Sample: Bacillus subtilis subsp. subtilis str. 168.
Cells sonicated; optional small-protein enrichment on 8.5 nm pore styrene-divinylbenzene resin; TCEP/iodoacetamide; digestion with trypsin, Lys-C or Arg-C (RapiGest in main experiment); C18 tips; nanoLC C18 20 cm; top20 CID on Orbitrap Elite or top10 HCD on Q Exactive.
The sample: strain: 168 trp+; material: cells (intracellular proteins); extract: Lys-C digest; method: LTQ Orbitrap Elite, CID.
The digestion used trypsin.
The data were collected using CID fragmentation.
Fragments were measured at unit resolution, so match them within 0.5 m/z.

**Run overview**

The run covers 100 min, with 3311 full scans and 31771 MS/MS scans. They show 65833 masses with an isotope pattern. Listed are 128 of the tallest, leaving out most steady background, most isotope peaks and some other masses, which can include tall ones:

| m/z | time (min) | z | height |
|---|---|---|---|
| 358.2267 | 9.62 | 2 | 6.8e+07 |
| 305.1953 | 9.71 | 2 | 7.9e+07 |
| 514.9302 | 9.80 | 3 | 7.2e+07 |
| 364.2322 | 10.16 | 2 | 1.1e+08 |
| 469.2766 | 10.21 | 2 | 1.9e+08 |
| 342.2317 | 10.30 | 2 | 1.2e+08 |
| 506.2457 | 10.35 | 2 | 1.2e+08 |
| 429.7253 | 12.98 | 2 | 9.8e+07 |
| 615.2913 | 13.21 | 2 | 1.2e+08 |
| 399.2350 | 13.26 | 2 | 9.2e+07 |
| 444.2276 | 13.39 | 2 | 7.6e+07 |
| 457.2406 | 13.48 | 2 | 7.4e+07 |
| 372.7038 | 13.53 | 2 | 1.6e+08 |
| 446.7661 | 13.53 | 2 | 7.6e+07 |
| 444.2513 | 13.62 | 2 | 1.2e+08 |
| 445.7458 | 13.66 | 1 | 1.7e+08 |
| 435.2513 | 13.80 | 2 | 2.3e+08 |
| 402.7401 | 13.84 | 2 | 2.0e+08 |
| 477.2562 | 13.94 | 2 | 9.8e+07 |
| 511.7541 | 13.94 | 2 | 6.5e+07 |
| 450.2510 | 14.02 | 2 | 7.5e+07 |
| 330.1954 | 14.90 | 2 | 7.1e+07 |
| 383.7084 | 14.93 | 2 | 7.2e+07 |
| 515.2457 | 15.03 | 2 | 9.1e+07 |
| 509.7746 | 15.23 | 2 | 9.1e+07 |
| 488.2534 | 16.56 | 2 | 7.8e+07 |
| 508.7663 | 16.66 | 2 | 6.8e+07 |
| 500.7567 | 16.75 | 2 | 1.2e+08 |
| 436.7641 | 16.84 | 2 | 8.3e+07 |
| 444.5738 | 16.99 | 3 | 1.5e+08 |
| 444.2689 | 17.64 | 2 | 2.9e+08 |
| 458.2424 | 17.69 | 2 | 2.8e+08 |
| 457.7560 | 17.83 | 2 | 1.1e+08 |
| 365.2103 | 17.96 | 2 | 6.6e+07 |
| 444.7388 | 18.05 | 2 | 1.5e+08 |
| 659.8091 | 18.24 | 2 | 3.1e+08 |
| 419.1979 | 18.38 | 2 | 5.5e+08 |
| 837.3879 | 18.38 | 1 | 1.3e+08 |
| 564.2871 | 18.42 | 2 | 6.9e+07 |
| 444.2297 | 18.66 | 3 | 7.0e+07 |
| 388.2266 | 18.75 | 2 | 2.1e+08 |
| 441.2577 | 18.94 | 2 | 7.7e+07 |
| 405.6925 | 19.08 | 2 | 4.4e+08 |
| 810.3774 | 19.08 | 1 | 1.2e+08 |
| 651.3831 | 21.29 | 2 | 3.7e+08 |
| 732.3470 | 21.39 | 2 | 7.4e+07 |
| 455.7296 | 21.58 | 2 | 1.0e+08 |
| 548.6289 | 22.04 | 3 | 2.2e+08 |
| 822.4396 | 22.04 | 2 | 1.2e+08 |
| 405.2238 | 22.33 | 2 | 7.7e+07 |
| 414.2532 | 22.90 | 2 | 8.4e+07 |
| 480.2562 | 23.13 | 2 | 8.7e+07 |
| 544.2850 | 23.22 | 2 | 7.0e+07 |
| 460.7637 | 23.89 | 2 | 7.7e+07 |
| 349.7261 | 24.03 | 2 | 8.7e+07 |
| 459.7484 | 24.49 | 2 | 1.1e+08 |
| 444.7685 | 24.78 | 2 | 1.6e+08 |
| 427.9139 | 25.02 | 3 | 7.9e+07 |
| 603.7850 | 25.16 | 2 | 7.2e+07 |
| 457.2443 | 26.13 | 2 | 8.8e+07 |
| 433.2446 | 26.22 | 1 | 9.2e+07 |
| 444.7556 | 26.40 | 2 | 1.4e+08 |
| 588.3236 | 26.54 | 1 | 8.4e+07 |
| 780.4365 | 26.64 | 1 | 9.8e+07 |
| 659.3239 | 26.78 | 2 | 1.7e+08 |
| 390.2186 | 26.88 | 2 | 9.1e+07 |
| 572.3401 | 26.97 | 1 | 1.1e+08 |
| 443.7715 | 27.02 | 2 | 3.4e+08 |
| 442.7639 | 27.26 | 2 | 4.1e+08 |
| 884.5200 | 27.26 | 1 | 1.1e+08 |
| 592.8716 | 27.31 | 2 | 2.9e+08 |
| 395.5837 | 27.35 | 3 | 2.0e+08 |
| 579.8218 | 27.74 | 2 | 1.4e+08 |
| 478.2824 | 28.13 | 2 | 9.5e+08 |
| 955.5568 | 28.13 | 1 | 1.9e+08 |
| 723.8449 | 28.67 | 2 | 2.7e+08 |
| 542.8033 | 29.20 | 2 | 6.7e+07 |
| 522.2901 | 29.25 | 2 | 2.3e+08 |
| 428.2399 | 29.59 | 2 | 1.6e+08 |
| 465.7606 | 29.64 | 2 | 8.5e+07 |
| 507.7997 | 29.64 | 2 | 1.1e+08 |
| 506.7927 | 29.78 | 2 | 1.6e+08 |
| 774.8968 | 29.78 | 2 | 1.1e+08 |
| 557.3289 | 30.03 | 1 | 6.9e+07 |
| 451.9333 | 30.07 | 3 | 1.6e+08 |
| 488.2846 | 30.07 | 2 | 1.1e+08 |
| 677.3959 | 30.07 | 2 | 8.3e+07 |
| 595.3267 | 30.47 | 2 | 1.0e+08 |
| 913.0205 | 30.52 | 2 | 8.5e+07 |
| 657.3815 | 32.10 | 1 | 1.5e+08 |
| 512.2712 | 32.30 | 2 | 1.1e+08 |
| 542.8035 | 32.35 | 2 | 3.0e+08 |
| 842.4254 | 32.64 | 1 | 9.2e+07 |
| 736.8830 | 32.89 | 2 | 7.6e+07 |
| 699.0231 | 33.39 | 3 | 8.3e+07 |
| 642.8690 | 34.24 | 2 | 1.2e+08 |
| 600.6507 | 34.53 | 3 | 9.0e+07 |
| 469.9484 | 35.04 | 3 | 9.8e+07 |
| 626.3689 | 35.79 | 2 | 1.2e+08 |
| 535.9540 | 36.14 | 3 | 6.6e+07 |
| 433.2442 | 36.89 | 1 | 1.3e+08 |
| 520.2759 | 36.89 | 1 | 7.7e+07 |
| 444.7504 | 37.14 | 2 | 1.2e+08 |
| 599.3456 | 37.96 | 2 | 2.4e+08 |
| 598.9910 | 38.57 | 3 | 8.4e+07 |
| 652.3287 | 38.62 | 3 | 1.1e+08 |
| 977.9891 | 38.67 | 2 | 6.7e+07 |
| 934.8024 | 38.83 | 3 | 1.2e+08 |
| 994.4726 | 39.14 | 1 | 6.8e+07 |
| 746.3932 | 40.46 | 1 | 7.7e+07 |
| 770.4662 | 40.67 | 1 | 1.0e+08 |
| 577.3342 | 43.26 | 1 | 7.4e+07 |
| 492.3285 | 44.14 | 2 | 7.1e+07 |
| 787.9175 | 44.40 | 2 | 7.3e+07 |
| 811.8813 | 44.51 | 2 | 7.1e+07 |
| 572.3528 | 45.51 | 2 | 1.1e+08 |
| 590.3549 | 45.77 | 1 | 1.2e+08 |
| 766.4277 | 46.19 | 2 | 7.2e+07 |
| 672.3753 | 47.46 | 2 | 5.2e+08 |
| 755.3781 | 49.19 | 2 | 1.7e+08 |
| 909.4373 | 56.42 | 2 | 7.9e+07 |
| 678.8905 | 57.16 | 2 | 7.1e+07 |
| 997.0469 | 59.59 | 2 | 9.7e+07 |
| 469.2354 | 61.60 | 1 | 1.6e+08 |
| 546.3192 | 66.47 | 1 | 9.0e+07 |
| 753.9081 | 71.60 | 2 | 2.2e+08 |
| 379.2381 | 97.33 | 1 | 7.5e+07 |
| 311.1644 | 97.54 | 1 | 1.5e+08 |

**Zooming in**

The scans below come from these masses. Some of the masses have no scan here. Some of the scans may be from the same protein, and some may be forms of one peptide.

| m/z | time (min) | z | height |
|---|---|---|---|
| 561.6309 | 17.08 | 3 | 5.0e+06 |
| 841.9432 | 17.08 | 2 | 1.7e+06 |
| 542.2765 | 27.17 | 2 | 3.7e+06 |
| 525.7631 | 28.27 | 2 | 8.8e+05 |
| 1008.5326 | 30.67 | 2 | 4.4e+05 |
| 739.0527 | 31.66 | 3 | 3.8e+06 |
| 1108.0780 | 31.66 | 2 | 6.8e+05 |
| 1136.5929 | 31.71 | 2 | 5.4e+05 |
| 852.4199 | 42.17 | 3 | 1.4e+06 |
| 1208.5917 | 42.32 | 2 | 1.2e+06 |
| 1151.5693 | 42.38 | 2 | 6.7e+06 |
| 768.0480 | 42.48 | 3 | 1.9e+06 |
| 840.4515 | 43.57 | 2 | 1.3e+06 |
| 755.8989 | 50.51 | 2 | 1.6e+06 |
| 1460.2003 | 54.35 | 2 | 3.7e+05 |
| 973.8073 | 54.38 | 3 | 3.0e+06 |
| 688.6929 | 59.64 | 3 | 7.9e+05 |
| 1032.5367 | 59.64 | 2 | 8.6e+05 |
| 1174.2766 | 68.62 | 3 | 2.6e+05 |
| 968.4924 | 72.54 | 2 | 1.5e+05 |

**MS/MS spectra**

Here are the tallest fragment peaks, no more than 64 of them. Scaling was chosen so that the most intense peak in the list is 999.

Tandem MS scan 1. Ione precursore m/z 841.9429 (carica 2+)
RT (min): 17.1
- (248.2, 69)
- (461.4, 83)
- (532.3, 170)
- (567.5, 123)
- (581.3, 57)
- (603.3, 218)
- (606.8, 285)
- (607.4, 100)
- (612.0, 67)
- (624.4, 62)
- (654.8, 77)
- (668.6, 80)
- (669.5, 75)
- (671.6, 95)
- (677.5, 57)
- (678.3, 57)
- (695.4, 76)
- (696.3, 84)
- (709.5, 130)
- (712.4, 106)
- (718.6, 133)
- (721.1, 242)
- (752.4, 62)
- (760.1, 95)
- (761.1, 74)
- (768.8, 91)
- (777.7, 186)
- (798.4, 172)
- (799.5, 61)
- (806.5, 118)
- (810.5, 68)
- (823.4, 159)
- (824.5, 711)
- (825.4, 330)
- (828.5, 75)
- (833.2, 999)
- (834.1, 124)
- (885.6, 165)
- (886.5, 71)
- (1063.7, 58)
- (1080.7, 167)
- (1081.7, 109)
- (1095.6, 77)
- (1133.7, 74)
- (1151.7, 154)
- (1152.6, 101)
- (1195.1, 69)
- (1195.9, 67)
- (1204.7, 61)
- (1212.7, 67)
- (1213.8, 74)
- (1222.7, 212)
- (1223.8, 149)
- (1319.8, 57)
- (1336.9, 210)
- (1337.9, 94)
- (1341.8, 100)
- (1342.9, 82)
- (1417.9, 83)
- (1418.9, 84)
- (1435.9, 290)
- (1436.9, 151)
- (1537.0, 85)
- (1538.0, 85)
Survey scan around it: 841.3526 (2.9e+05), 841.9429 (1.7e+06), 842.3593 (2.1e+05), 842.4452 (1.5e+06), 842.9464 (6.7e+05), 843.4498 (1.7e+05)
Ions assigned:
m/z 833.2: precursor-H2O++
m/z 1435.9: b14
m/z 606.8: y12++
m/z 721.1: y14++
m/z 603.3: y6
m/z 1222.7: b12
m/z 1336.9: b13
m/z 777.7: y15++
m/z 798.4: b7
m/z 532.3: y5
m/z 1080.7: b10
m/z 885.6: y9
m/z 1151.7: b11
m/z 1436.9: b14 iso1
m/z 1223.8: b12 iso1
m/z 718.6: b14++
m/z 1081.7: b10 iso1
m/z 1152.6: b11 iso1
m/z 1341.8: y13
m/z 671.6: y13++
m/z 1337.9: b13 iso1
m/z 1538.0: b15 iso1
m/z 1537.0: b15
m/z 1418.9: b14-NH3
m/z 461.4: y4
m/z 1417.9: b14-H2O
m/z 1342.9: y13 iso1
m/z 828.5: y8
m/z 1133.7: b11-H2O
m/z 886.5: y9 iso1
m/z 248.2: y2
m/z 810.5: y8-H2O
m/z 1212.7: y12
m/z 612.0: b12++
m/z 624.4: b6-H2O
m/z 799.5: b7 iso1
m/z 1204.7: b12-H2O
m/z 1063.7: b10-NH3
m/z 1319.8: b13-NH3
What it could be: {"EIVEGNRGPQAANVTK": "99%"}

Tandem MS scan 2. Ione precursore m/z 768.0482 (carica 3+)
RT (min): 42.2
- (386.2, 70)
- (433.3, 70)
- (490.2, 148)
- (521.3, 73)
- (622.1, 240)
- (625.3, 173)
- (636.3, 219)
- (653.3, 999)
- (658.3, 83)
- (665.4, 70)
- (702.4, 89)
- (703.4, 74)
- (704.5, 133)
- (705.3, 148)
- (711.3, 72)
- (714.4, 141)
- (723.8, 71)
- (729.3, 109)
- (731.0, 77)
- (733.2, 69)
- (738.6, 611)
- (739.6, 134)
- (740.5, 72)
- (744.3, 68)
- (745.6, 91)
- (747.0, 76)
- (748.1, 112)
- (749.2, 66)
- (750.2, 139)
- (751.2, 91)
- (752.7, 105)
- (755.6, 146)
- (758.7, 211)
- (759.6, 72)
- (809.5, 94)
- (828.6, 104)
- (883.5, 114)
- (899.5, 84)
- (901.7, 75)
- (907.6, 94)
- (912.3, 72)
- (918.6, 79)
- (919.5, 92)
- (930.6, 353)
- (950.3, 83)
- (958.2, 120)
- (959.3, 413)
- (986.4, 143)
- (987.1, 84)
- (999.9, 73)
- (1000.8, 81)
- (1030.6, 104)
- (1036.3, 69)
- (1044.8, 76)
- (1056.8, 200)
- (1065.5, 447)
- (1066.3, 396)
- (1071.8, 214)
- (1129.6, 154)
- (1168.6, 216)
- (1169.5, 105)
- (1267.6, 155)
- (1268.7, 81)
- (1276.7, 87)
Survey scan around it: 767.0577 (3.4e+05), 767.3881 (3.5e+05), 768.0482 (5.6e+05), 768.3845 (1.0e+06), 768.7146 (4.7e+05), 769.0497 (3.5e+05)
Ions assigned:
m/z 653.3: b12++
m/z 959.3: b18++
m/z 930.6: b17++
m/z 1071.8: b20++
m/z 729.3: b7
m/z 828.6: b8
m/z 702.4: b13++
m/z 899.5: y9
m/z 658.3: b6
m/z 1044.8: y20++
m/z 711.3: b7-H2O
m/z 386.2: y4
What it could be: {"TLEEGQAVSFEIVEGNRGPQAA": "60%", "another sequence or form": "40%"}

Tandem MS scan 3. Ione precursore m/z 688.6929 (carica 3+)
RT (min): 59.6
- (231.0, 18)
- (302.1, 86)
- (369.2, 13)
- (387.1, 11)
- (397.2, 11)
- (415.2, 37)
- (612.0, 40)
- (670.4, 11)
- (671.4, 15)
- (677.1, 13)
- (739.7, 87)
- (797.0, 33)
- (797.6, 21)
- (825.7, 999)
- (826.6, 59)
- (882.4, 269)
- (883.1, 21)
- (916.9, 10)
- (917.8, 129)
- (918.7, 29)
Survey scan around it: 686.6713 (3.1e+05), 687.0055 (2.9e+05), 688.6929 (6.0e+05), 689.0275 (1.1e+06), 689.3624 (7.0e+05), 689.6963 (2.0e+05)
Ions assigned:
m/z 825.7: y14++
m/z 882.4: y15++
m/z 917.8: y16++
m/z 739.7: y12++
m/z 302.1: b3
m/z 612.0: y16+++
m/z 415.2: b4
m/z 797.0: y13++
m/z 231.0: b2
What it could be: {"DDALGDPLITEDHIWLLK": "90%"}

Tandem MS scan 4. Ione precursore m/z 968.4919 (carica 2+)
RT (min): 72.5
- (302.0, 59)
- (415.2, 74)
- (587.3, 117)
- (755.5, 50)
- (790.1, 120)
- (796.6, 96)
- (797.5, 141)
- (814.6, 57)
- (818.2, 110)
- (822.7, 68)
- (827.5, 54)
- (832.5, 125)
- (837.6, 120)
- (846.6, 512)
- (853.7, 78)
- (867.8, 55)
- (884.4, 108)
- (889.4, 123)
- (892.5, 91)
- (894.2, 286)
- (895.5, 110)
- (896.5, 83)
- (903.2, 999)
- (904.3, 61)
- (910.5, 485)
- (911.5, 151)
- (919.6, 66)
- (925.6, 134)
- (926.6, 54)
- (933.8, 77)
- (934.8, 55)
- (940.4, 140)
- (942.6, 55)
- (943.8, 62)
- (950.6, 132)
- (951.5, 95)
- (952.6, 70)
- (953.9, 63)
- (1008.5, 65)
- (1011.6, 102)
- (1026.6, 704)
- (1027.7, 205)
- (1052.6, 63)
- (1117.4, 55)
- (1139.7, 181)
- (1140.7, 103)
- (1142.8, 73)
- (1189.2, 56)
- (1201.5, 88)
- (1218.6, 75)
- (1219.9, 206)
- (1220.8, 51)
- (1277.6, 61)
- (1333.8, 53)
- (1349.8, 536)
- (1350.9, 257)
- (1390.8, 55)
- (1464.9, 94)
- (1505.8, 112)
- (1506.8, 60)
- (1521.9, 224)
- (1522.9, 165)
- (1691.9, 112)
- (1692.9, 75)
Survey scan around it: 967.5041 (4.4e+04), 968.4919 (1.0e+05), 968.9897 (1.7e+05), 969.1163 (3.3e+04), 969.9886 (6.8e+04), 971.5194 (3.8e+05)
Compared with scan 3, this peptide measures about 128.09 Da lighter. The peaks in common include that scan's b4. Moved by the same mass, divided by the ion's charge: that scan's y15++ to 818.2 (y14++ here), y16++ to 853.7 (y15++ here).
Ions assigned:
m/z 903.2: b16++
m/z 1026.6: y8
m/z 1349.8: y11
m/z 846.6: b15++
m/z 910.5: b9
m/z 894.2: b16-H2O++
m/z 1350.9: y11 iso1
m/z 1521.9: y13
m/z 1027.7: y8 iso1
m/z 1139.7: y9
m/z 1522.9: y13 iso1
m/z 911.5: b9 iso1
m/z 797.5: b8
m/z 925.6: y7
m/z 587.3: b6
m/z 1505.8: b14
m/z 1691.9: b15
m/z 818.2: y14++
m/z 1011.6: b10
m/z 796.6: y6
m/z 1464.9: y12
m/z 892.5: b9-H2O
m/z 853.7: y15++
m/z 1692.9: b15 iso1
m/z 415.2: b4
m/z 1008.5: y8-H2O
m/z 1506.8: b14 iso1
m/z 926.6: y7 iso1
What it could be: {"DDALGDPLITEDHIWLL": "99%"}

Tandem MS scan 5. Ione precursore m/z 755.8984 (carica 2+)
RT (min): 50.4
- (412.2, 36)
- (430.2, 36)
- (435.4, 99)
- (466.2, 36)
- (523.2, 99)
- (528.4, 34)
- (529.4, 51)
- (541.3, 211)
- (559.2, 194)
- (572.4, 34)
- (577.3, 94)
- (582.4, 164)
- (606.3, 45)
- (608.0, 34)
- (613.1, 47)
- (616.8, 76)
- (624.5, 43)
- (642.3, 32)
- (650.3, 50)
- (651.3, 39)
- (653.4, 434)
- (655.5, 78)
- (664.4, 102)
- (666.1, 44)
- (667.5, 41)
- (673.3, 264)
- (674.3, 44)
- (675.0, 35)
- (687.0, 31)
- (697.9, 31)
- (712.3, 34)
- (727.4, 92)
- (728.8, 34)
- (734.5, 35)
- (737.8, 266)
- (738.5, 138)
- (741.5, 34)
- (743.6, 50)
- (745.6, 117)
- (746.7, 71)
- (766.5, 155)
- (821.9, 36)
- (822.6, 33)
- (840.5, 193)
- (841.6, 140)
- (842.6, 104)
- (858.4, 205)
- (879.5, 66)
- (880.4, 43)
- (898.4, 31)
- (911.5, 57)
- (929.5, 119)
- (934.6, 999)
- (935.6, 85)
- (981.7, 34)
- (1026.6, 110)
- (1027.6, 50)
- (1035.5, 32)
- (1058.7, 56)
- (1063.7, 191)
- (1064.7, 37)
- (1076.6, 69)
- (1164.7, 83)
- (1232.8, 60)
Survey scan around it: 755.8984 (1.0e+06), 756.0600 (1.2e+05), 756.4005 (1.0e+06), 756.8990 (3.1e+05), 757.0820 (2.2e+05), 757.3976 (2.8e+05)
Ions assigned:
m/z 934.6: y8
m/z 653.4: y5
m/z 858.4: b9
m/z 559.2: b6-H2O
m/z 840.5: b9-H2O
m/z 1063.7: y9
m/z 582.4: y4
m/z 766.5: y6
m/z 929.5: b10
m/z 435.4: y3
m/z 577.3: b6
m/z 727.4: b8-H2O
m/z 935.6: y8 iso1
m/z 1164.7: y10
m/z 1076.6: b11
m/z 1232.8: b12
m/z 911.5: b10-H2O
m/z 1064.7: y9 iso1
m/z 430.2: b5-H2O
What it could be: {"SGTTTEPAIAFRIF": "99%"}

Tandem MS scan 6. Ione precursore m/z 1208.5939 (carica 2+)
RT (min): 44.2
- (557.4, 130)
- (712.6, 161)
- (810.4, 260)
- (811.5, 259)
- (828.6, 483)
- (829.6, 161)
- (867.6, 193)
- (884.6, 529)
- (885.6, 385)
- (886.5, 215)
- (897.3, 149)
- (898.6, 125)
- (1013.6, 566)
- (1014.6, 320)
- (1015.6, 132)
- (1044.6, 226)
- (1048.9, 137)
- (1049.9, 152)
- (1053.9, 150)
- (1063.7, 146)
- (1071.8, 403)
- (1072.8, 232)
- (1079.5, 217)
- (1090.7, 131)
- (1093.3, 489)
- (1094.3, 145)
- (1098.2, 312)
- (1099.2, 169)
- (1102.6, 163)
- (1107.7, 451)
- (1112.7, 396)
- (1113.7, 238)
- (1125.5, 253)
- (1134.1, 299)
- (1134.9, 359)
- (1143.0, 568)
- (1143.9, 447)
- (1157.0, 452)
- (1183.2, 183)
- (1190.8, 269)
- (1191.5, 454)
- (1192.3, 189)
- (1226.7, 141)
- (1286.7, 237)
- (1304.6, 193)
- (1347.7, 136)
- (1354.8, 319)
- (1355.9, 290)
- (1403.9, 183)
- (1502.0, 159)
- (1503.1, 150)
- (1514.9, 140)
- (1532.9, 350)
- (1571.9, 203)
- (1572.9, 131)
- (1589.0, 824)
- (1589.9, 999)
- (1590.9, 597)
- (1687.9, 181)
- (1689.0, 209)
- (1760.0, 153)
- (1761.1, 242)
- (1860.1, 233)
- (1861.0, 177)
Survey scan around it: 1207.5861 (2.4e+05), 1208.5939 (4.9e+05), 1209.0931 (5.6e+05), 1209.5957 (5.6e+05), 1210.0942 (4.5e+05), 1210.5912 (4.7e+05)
Ions assigned:
m/z 1589.9: b15
m/z 1589.0: y15
m/z 1590.9: b15 iso1
m/z 1013.6: y10
m/z 884.6: y9
m/z 828.6: b8
m/z 1191.5: b11
m/z 1071.8: b20++
m/z 1112.7: y11
m/z 885.6: y9 iso1
m/z 1532.9: b14
m/z 1014.6: y10 iso1
m/z 1354.8: y13
m/z 1355.9: y13 iso1
m/z 810.4: b8-H2O or y8-NH3
m/z 1113.7: y11 iso1
m/z 1860.1: b17
m/z 1044.6: b10-H2O
m/z 1689.0: y16 iso1
m/z 1571.9: b15-H2O or y15-NH3
m/z 867.6: y9-NH3
m/z 1403.9: b13
m/z 1687.9: y16
m/z 1861.0: b17 iso1
m/z 829.6: b8 iso1
m/z 1502.0: y14
m/z 1503.1: y14 iso1
m/z 1514.9: b14-H2O
m/z 557.4: y6
m/z 898.6: b9-NH3
What it could be: {"TLEEGQAVSFEIVEGNRGPQAAN": "99%"}

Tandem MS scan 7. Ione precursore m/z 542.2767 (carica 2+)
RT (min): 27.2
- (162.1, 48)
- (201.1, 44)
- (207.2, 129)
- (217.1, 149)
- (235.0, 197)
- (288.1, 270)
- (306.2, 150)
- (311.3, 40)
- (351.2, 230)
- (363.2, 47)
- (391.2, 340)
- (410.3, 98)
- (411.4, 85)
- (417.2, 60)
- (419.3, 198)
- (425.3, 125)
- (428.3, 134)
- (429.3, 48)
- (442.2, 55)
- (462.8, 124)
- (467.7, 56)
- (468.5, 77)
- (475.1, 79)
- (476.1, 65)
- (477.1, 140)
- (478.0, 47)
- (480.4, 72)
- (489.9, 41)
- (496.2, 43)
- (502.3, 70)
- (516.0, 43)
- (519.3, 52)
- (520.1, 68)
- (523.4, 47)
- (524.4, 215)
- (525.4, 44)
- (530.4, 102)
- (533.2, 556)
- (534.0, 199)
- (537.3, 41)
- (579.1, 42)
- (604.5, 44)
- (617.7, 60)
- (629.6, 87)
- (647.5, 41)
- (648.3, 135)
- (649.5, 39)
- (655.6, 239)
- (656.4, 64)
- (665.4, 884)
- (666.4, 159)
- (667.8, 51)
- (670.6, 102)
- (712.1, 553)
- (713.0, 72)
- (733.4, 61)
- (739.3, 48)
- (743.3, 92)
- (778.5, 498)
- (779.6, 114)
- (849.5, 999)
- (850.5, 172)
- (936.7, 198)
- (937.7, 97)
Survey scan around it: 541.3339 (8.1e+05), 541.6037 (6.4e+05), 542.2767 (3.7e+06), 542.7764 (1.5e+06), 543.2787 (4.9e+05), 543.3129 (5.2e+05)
Ions assigned:
m/z 849.5: y8
m/z 665.4: y6
m/z 533.2: precursor-H2O++
m/z 778.5: y7
m/z 391.2: a4
m/z 288.1: b3-H2O
m/z 351.2: y3
m/z 419.3: b4
m/z 936.7: y9
m/z 235.0: b2
m/z 850.5: y8 iso1
m/z 666.4: y6 iso1
m/z 306.2: b3
m/z 217.1: b2-H2O
m/z 648.3: y6-NH3
m/z 207.2: a2
m/z 425.3: y8++
m/z 779.6: y7 iso1
m/z 530.4: b5-NH3
m/z 937.7: y9 iso1
m/z 480.4: y4
m/z 733.4: b7
m/z 604.5: b6
m/z 647.5: y6-H2O
m/z 537.3: y5
m/z 649.5: y6-NH3 iso1
What it could be: {"FSAIQGEGFK": "99%"}

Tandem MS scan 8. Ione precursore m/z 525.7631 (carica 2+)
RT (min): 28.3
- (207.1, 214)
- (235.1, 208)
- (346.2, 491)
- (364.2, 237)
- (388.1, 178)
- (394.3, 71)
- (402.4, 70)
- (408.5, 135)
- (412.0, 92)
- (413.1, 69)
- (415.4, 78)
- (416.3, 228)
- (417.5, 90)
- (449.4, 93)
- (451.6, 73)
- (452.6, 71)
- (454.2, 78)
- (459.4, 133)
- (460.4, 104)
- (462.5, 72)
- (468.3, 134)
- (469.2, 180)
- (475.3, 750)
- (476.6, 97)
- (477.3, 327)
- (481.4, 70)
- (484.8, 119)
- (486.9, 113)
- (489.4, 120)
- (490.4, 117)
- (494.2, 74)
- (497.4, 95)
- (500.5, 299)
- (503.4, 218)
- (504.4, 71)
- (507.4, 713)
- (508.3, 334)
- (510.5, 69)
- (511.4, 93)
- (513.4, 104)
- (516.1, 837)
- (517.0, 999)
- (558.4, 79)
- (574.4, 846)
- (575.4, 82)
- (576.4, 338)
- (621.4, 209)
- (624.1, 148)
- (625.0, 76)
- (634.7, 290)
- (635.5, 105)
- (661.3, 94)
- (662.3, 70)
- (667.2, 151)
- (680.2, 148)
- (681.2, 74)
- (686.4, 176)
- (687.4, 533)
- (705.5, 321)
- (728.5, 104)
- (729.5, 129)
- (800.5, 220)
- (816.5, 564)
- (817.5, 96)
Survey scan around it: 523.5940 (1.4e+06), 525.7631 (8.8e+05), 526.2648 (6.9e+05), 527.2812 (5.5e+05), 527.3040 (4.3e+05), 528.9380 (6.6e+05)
Ions assigned:
m/z 517.0: precursor-H2O++
m/z 574.4: y5
m/z 475.3: y4
m/z 816.5: y7
m/z 687.4: y6
m/z 346.2: y3
m/z 576.4: b5
m/z 477.3: b4
m/z 705.5: b6
m/z 364.2: b3
m/z 207.1: a2
m/z 235.1: b2
m/z 817.5: y7 iso1
m/z 575.4: y5 iso1
m/z 558.4: b5-H2O
What it could be: {"SFEIVEGNR": "99%"}

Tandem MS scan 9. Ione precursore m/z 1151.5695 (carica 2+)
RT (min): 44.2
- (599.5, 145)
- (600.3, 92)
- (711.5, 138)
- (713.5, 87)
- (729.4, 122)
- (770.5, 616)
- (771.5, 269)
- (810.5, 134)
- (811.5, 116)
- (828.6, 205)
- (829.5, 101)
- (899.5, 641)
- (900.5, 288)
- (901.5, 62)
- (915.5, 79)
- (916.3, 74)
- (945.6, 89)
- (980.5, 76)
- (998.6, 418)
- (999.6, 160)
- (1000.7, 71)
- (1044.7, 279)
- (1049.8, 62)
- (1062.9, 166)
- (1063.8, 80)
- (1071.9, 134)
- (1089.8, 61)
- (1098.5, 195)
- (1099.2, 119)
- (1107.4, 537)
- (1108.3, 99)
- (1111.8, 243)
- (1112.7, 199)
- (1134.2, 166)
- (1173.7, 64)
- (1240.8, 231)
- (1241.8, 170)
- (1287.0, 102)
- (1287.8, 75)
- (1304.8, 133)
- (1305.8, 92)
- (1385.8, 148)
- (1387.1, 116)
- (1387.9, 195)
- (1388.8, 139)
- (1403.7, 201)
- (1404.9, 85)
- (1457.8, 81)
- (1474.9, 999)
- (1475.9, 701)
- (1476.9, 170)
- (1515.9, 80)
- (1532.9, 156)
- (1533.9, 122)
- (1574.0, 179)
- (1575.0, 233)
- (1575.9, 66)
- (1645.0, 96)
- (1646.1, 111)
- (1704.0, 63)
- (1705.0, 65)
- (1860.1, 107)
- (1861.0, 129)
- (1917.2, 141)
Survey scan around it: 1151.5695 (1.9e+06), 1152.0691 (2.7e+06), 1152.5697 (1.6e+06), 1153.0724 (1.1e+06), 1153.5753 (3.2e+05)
Against scan 6, this peptide measures about 114.05 Da lighter. Shared peaks include scan 6's b8, b13, b14, b17 and b20++. Moved by the same mass: scan 6's y9 to 770.5 (y8 here), y10 to 899.5 (y9 here), y11 to 998.6 (y10 here), y13 to 1240.8 (y12 here), y14 to 1387.9 (y13 here).
Ions assigned:
m/z 1474.9: y14
m/z 1475.9: y14 iso1
m/z 899.5: y9
m/z 770.5: y8
m/z 1107.4: b21++
m/z 998.6: y10
m/z 900.5: y9 iso1
m/z 1044.7: b10-H2O or y20++
m/z 771.5: y8 iso1
m/z 1111.8: y11
m/z 1240.8: y12
m/z 828.6: b8
m/z 1403.7: b13
m/z 1112.7: y11 iso1
m/z 1387.9: y13
m/z 1574.0: y15
m/z 1241.8: y12 iso1
m/z 1062.9: b10 or b20-H2O++
m/z 999.6: y10 iso1
m/z 1532.9: b14
m/z 1385.8: b13-H2O
m/z 599.5: y6
m/z 1917.2: b18
m/z 1388.8: y13 iso1
m/z 711.5: b7-H2O
m/z 810.5: b8-H2O
m/z 1071.9: b20++
m/z 1304.8: b12
m/z 1861.0: b17 iso1
m/z 1533.9: b14 iso1
m/z 729.4: b7
m/z 1646.1: y16 iso1
m/z 1860.1: b17
m/z 829.5: b8 iso1
m/z 1645.0: y16
m/z 1305.8: b12 iso1
m/z 713.5: y7
m/z 1404.9: b13 iso1
m/z 1457.8: y14-NH3
m/z 1515.9: b14-NH3
m/z 915.5: b9
m/z 1705.0: b16 iso1
m/z 1173.7: b11-H2O
m/z 1704.0: b16
What it could be: {"TLEEGQAVSFEIVEGNRGPQAA": "99%"}

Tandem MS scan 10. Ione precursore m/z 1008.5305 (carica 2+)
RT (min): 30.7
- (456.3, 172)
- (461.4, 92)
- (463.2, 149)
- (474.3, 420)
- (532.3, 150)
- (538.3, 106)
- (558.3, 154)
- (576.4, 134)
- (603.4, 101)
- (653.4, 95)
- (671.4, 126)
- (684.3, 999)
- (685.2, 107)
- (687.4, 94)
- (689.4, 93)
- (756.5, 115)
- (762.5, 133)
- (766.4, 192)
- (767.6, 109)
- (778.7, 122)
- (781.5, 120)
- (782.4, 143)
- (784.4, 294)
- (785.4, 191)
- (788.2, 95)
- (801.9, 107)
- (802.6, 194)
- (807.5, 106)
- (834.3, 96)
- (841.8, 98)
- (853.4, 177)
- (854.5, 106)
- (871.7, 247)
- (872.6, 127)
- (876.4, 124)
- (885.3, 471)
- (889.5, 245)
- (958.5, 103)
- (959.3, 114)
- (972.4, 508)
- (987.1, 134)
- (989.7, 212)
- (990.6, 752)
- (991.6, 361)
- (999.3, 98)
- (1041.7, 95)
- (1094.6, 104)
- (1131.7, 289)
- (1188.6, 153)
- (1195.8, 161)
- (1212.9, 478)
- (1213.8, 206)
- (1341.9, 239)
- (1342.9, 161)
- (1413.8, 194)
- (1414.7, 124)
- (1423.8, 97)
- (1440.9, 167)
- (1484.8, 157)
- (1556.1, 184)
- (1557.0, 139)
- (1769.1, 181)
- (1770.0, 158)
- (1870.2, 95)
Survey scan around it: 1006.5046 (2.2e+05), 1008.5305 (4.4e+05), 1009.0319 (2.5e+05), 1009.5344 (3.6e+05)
Relative to scan 1, the neutral mass is about 333.18 Da heavier. Recurring here: that scan's y4, y5, y6, y12, y13 and y13++. Moved by the same mass, divided by the ion's charge: that scan's b7 to 1131.7 (b10 here), b10 to 1413.8 (b13 here), b11 to 1484.8 (b14 here), b12 to 1556.1 (b15 here), b12++ to 778.7 (b15++ here).
Ions assigned:
m/z 1212.9: y12
m/z 885.3: y9 or b17++
m/z 1131.7: b10
m/z 1341.9: y13
m/z 1213.8: y12 iso1
m/z 1413.8: b13
m/z 1556.1: b15
m/z 1769.1: b17
m/z 1440.9: y14
m/z 1195.8: y12-NH3
m/z 1342.9: y13 iso1
m/z 1770.0: b17 iso1
m/z 1484.8: b14
m/z 558.3: b5-H2O
m/z 1188.6: b11
m/z 532.3: y5
m/z 463.2: b4
m/z 1557.0: b15 iso1
m/z 576.4: b5
m/z 671.4: y13++
m/z 1414.7: b13 iso1
m/z 778.7: b15++
m/z 959.3: y18++
m/z 603.4: y6
m/z 1423.8: y14-NH3
m/z 1870.2: b18
m/z 1041.7: y10
m/z 461.4: y4
What it could be: {"VSFEIVEGNRGPQAANVTK": "99%"}

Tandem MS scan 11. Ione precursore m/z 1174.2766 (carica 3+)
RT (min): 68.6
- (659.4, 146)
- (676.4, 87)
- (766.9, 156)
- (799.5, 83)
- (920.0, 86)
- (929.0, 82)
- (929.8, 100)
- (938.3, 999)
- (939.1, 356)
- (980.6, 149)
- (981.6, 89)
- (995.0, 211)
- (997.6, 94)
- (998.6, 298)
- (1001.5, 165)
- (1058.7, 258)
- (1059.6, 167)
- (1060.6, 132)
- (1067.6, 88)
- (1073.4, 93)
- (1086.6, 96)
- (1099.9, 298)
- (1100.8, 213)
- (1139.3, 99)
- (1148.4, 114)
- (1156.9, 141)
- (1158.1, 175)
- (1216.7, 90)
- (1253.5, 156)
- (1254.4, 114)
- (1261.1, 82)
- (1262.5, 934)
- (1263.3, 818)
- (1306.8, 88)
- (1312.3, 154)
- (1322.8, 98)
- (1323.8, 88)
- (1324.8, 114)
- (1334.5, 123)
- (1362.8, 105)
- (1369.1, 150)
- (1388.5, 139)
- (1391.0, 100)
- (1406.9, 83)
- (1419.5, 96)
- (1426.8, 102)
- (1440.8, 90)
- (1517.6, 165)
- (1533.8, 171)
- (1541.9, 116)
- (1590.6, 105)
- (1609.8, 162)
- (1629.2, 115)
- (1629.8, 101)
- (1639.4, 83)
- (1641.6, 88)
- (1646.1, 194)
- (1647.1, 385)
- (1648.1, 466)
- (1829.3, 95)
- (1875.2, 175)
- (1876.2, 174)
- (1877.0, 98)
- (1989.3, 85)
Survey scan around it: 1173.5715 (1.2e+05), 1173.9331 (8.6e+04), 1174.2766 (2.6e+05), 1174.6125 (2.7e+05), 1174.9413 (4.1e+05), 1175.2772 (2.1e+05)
Ions assigned:
m/z 938.3: y18++
m/z 1262.5: y24++
m/z 1648.1: b16 iso1
m/z 1647.1: b16
m/z 998.6: b10
m/z 1099.9: y21++
m/z 1058.7: y10
m/z 995.0: y19++
m/z 1533.8: b15
m/z 1059.6: y10 iso1
m/z 1001.5: y9
m/z 1517.6: y15
m/z 1369.1: y26++
m/z 980.6: b10-H2O
m/z 659.4: y6-NH3
m/z 1156.9: y22++
m/z 1388.5: y14
m/z 1629.8: b16-NH3
m/z 1086.6: b21-H2O++
m/z 1216.7: y12
m/z 981.6: b10-H2O iso1
m/z 676.4: y6
m/z 1261.1: b25++
What it could be: {"ITVSN(+0.98)GVLNVPNNPIIPFIEGDGTGPDIWNAASK": "30%", "ITVSNGVLNVPNN(+0.98)PIIPFIEGDGTGPDIWNAASK": "25%", "ITVSNGVLNVPN(+0.98)NPIIPFIEGDGTGPDIWNAASK": "20%", "ITVSNGVLN(+0.98)VPNNPIIPFIEGDGTGPDIWNAASK": "10%", "another sequence or form": "15%"}
Localization is not certain.

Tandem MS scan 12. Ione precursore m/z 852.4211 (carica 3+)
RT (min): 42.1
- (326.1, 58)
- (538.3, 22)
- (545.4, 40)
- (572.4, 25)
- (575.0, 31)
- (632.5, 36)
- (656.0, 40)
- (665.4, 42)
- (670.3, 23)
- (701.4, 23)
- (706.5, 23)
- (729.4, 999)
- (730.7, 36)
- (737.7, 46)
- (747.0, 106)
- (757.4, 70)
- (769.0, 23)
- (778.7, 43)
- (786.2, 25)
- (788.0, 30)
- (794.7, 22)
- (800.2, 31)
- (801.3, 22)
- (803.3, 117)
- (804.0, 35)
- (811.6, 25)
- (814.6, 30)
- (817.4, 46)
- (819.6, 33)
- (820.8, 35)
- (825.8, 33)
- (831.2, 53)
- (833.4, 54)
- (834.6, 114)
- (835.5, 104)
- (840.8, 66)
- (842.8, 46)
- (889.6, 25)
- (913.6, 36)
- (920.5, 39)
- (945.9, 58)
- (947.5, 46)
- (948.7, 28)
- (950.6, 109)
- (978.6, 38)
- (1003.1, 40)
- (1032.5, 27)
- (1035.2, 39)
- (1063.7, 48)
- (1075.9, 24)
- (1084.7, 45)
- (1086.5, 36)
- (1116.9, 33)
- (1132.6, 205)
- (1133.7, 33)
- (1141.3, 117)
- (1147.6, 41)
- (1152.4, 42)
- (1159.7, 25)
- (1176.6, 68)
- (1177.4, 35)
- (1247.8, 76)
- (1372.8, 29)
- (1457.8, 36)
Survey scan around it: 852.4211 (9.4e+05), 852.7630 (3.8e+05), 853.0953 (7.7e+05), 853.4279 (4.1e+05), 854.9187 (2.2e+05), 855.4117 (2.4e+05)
Ions assigned:
m/z 803.3: b14++
m/z 1141.3: b20++
m/z 950.6: y9
m/z 747.0: b13++
m/z 1176.6: b21++
m/z 1063.7: y10
m/z 1084.7: b19++
m/z 665.4: y6
m/z 1003.1: b18++
m/z 632.5: b11++
m/z 819.6: b7
m/z 889.6: b16++
m/z 706.5: b6
What it could be: {"PKHELTIEEADNDLDGLNYLAGK": "99%"}

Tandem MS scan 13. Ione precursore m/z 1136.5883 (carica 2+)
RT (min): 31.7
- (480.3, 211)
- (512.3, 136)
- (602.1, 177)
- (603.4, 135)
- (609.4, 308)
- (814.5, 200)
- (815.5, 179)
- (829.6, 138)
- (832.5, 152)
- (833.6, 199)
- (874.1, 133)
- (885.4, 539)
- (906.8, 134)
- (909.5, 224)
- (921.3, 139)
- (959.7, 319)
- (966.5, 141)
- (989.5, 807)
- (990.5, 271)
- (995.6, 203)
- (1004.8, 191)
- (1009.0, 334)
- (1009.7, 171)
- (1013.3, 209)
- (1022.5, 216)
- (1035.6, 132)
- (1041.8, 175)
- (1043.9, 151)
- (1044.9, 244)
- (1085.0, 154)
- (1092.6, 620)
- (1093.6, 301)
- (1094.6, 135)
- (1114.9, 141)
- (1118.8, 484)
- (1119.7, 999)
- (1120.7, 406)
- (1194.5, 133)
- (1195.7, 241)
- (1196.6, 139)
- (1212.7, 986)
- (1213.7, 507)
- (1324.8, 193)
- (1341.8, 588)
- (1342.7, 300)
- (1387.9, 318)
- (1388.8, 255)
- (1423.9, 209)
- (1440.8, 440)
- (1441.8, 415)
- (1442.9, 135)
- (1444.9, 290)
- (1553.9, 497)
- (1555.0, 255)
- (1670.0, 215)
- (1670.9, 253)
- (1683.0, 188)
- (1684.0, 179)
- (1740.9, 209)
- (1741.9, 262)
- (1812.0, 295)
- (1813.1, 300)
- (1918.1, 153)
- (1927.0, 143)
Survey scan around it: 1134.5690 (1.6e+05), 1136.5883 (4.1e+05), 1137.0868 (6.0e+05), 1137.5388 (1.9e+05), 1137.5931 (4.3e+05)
Compared with scan 10, the neutral mass is about 256.12 Da heavier. The peaks in common include that scan's y10, y12, y13 and y14. Moved by the same mass: that scan's b5 to 832.5 (b8 here), b10 to 1387.9 (b13 here), b11 to 1444.9 (b14 here), b13 to 1670.0 (b16 here), b14 to 1740.9 (b17 here).
Ions assigned:
m/z 1212.7: y12
m/z 1341.8: y13
m/z 885.4: y9
m/z 1213.7: y12 iso1
m/z 1553.9: y15
m/z 1440.8: y14
m/z 1441.8: y14 iso1
m/z 1009.0: y19++
m/z 1387.9: b13
m/z 1342.7: y13 iso1
m/z 1813.1: b18 iso1
m/z 1812.0: b18
m/z 1444.9: b14
m/z 1741.9: b17 iso1
m/z 1555.0: y15 iso1
m/z 1388.8: b13 iso1
m/z 1670.9: b16 iso1
m/z 1195.7: y12-NH3
m/z 1670.0: b16
m/z 1740.9: b17
m/z 1013.3: b20++
m/z 814.5: b8-H2O
m/z 1324.8: y13-NH3
m/z 1683.0: y16
m/z 1684.0: y16 iso1
m/z 1041.8: y10
m/z 832.5: b8
m/z 1196.6: y12-NH3 iso1
What it could be: {"GQAVSFEIVEGNRGPQAANVTK": "99%"}

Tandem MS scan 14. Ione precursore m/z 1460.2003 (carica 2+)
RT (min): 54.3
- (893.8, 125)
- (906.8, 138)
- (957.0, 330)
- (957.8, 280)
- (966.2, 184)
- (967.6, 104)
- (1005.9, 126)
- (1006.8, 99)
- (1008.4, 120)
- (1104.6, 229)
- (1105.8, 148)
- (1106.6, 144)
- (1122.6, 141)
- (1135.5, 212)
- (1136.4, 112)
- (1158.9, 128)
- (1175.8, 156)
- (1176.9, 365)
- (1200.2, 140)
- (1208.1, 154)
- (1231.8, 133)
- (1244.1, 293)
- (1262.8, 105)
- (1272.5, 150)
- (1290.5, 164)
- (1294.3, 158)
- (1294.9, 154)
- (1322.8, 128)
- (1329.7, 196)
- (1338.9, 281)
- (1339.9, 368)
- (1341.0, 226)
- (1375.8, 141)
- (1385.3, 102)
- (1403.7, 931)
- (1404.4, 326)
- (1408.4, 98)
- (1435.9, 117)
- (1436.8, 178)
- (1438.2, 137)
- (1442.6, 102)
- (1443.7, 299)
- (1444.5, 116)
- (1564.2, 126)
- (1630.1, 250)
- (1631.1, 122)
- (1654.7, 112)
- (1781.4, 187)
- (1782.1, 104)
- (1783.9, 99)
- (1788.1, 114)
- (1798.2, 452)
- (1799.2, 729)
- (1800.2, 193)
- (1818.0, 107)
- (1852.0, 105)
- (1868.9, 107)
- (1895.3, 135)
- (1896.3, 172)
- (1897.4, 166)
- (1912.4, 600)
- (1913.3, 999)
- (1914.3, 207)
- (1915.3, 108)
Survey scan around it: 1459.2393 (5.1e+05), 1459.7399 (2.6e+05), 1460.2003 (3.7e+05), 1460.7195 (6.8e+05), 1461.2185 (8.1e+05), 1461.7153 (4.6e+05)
Ions assigned:
m/z 1912.4: y16
m/z 1798.2: y15
m/z 957.0: y16++
m/z 1338.9: y11
m/z 1630.1: y13
m/z 1104.6: b10-H2O or y9
m/z 1135.5: y19++
m/z 1436.8: b13-NH3
m/z 1175.8: y10
m/z 1122.6: b10
m/z 906.8: y7
m/z 1158.9: y10-NH3
m/z 1005.9: y8
m/z 893.8: b8
m/z 1631.1: y13 iso1
m/z 1435.9: b13-H2O
m/z 1006.8: y8 iso1
What it could be: {"DFATSELEDNPAYQYAVVRNVLYNK": "90%"}

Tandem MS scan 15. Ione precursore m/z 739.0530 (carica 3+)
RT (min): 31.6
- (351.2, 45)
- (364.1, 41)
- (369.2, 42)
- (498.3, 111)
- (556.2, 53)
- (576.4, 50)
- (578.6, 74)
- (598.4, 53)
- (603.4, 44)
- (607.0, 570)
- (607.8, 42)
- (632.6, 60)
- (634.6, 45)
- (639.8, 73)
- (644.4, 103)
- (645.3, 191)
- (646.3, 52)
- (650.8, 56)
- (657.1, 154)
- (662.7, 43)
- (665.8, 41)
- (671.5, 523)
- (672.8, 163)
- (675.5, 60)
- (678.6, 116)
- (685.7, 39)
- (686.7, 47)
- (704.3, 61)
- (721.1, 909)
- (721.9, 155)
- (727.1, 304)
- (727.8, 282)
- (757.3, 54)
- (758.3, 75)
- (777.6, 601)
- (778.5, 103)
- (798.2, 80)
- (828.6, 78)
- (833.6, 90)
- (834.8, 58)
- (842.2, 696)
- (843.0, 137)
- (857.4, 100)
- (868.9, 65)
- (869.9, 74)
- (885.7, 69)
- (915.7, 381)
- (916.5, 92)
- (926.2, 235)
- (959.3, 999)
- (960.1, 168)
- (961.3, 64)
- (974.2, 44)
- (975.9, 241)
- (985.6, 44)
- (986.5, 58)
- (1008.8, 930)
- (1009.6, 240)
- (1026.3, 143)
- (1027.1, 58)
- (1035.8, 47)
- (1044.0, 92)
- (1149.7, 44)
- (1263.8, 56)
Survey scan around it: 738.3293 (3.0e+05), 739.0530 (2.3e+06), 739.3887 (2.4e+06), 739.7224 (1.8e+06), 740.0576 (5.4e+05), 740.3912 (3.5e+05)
Compared with scan 10, this peptide measures about 199.09 Da heavier. Shared peaks include that scan's y6, y13++ and y18++.
Ions assigned:
m/z 959.3: y18++
m/z 1008.8: y19++
m/z 721.1: y14++
m/z 842.2: y16++
m/z 777.6: y15++
m/z 607.0: y12++
m/z 671.5: y13++
m/z 915.7: y17++
m/z 975.9: b19-H2O++ or b19-NH3++
m/z 926.2: b18-H2O++
m/z 645.3: b6-NH3
m/z 672.8: y19+++
m/z 657.1: b12-H2O++
m/z 1026.3: b20-H2O++
m/z 644.4: b6-H2O
m/z 857.4: b8-NH3
m/z 1044.0: y20++
m/z 828.6: y8
m/z 758.3: b7-NH3
m/z 986.5: b9-NH3
m/z 646.3: b6-NH3 iso1
m/z 603.4: y6
m/z 369.2: b4-NH3
m/z 665.8: b12++
What it could be: {"QAVSFEIVEGNRGPQAANVTK": "99%"}

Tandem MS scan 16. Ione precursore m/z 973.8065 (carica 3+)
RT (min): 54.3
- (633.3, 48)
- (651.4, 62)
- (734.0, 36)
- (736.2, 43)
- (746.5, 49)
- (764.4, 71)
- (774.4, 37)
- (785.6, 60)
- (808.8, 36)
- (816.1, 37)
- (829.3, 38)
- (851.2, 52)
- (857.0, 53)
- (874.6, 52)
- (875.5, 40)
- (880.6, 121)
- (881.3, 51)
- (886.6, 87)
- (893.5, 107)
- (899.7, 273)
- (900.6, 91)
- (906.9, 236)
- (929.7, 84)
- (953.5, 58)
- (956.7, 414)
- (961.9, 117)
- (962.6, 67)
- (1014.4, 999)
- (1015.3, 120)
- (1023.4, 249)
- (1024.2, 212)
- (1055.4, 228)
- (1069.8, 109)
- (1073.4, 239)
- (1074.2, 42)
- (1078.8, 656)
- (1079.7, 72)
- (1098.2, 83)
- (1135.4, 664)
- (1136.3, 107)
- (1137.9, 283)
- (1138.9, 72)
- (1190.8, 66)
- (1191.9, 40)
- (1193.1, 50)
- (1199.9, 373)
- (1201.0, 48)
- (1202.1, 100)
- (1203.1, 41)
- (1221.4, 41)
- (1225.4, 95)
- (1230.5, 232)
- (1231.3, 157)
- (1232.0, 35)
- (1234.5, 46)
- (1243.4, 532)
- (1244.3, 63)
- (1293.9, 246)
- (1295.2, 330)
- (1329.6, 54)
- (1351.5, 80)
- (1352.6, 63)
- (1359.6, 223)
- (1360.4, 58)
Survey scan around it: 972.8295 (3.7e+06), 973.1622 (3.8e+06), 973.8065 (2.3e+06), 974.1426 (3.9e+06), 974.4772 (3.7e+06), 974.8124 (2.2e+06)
Same neutral mass as scan 14, in a different charge state and at about the same time. Shared peaks include scan 14's b8, y16++ and y19++.
Ions assigned:
m/z 1014.4: y17++
m/z 1135.4: y19++
m/z 1078.8: y18++
m/z 1243.4: y21++
m/z 956.7: y16++
m/z 1199.9: y20++
m/z 899.7: y15++
m/z 1293.9: y22++
m/z 893.5: b8
m/z 886.6: y23+++
m/z 764.4: b7
m/z 651.4: b6
m/z 851.2: y14++
m/z 633.3: b6-H2O
m/z 734.0: y12++
What it could be: {"DFATSELEDNPAYQYAVVRNVLYNK": "99%"}

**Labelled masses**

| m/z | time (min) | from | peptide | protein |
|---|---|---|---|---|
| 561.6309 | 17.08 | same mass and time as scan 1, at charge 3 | EIVEGNRGPQAANVTK | cspB |
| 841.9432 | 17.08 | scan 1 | EIVEGNRGPQAANVTK | cspB |
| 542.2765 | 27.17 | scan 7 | FSAIQGEGFK | cspB |
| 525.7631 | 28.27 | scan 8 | SFEIVEGNR | cspB (or a close relative) |
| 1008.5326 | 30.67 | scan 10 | VSFEIVEGNRGPQAANVTK | cspB |
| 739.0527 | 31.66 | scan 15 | QAVSFEIVEGNRGPQAANVTK | cspB |
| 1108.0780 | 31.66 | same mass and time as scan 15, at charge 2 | QAVSFEIVEGNRGPQAANVTK | cspB |
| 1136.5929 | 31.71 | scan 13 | GQAVSFEIVEGNRGPQAANVTK | cspB |
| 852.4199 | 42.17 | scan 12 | PKHELTIEEADNDLDGLNYLAGK | pgi |
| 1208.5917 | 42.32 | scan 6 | TLEEGQAVSFEIVEGNRGPQAAN | cspB |
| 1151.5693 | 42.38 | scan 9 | TLEEGQAVSFEIVEGNRGPQAA | cspB |
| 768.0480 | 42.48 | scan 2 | TLEEGQAVSFEIVEGNRGPQAA (uncertain) | cspB, if the peptide is right |
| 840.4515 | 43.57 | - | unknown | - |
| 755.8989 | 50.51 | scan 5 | SGTTTEPAIAFRIF | pgi |
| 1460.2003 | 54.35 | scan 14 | DFATSELEDNPAYQYAVVRNVLYNK | pgi |
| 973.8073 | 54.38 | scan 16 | DFATSELEDNPAYQYAVVRNVLYNK | pgi |
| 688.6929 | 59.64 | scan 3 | DDALGDPLITEDHIWLLK | purC |
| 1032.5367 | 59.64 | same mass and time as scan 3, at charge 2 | DDALGDPLITEDHIWLLK | purC |
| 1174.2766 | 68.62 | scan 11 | ITVSN(+0.98)GVLNVPNNPIIPFIEGDGTGPDIWNAASK (site uncertain) | icd |
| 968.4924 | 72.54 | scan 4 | DDALGDPLITEDHIWLL | purC |

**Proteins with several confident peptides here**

- Scans 1, 6, 7, 8, 9, 10, 13 and 15: 8 peptides of Cold shock protein CspB (cspB, P32081). These scans cover residues 30-65 of its 67 residues. 1 of the peptides could also come from a close relative. Scan 2 may belong here too.
- Scans 3 and 4: 2 peptides of Phosphoribosylaminoimidazole-succinocarboxamide synthase (purC, P12046). These scans cover residues 126-143 of its 241 residues.
- Scans 5, 12, 14 and 16: 3 peptides of Glucose-6-phosphate isomerase (pgi, P80860). These scans cover residues 145-158, 239-263 and 334-356 of its 450 residues.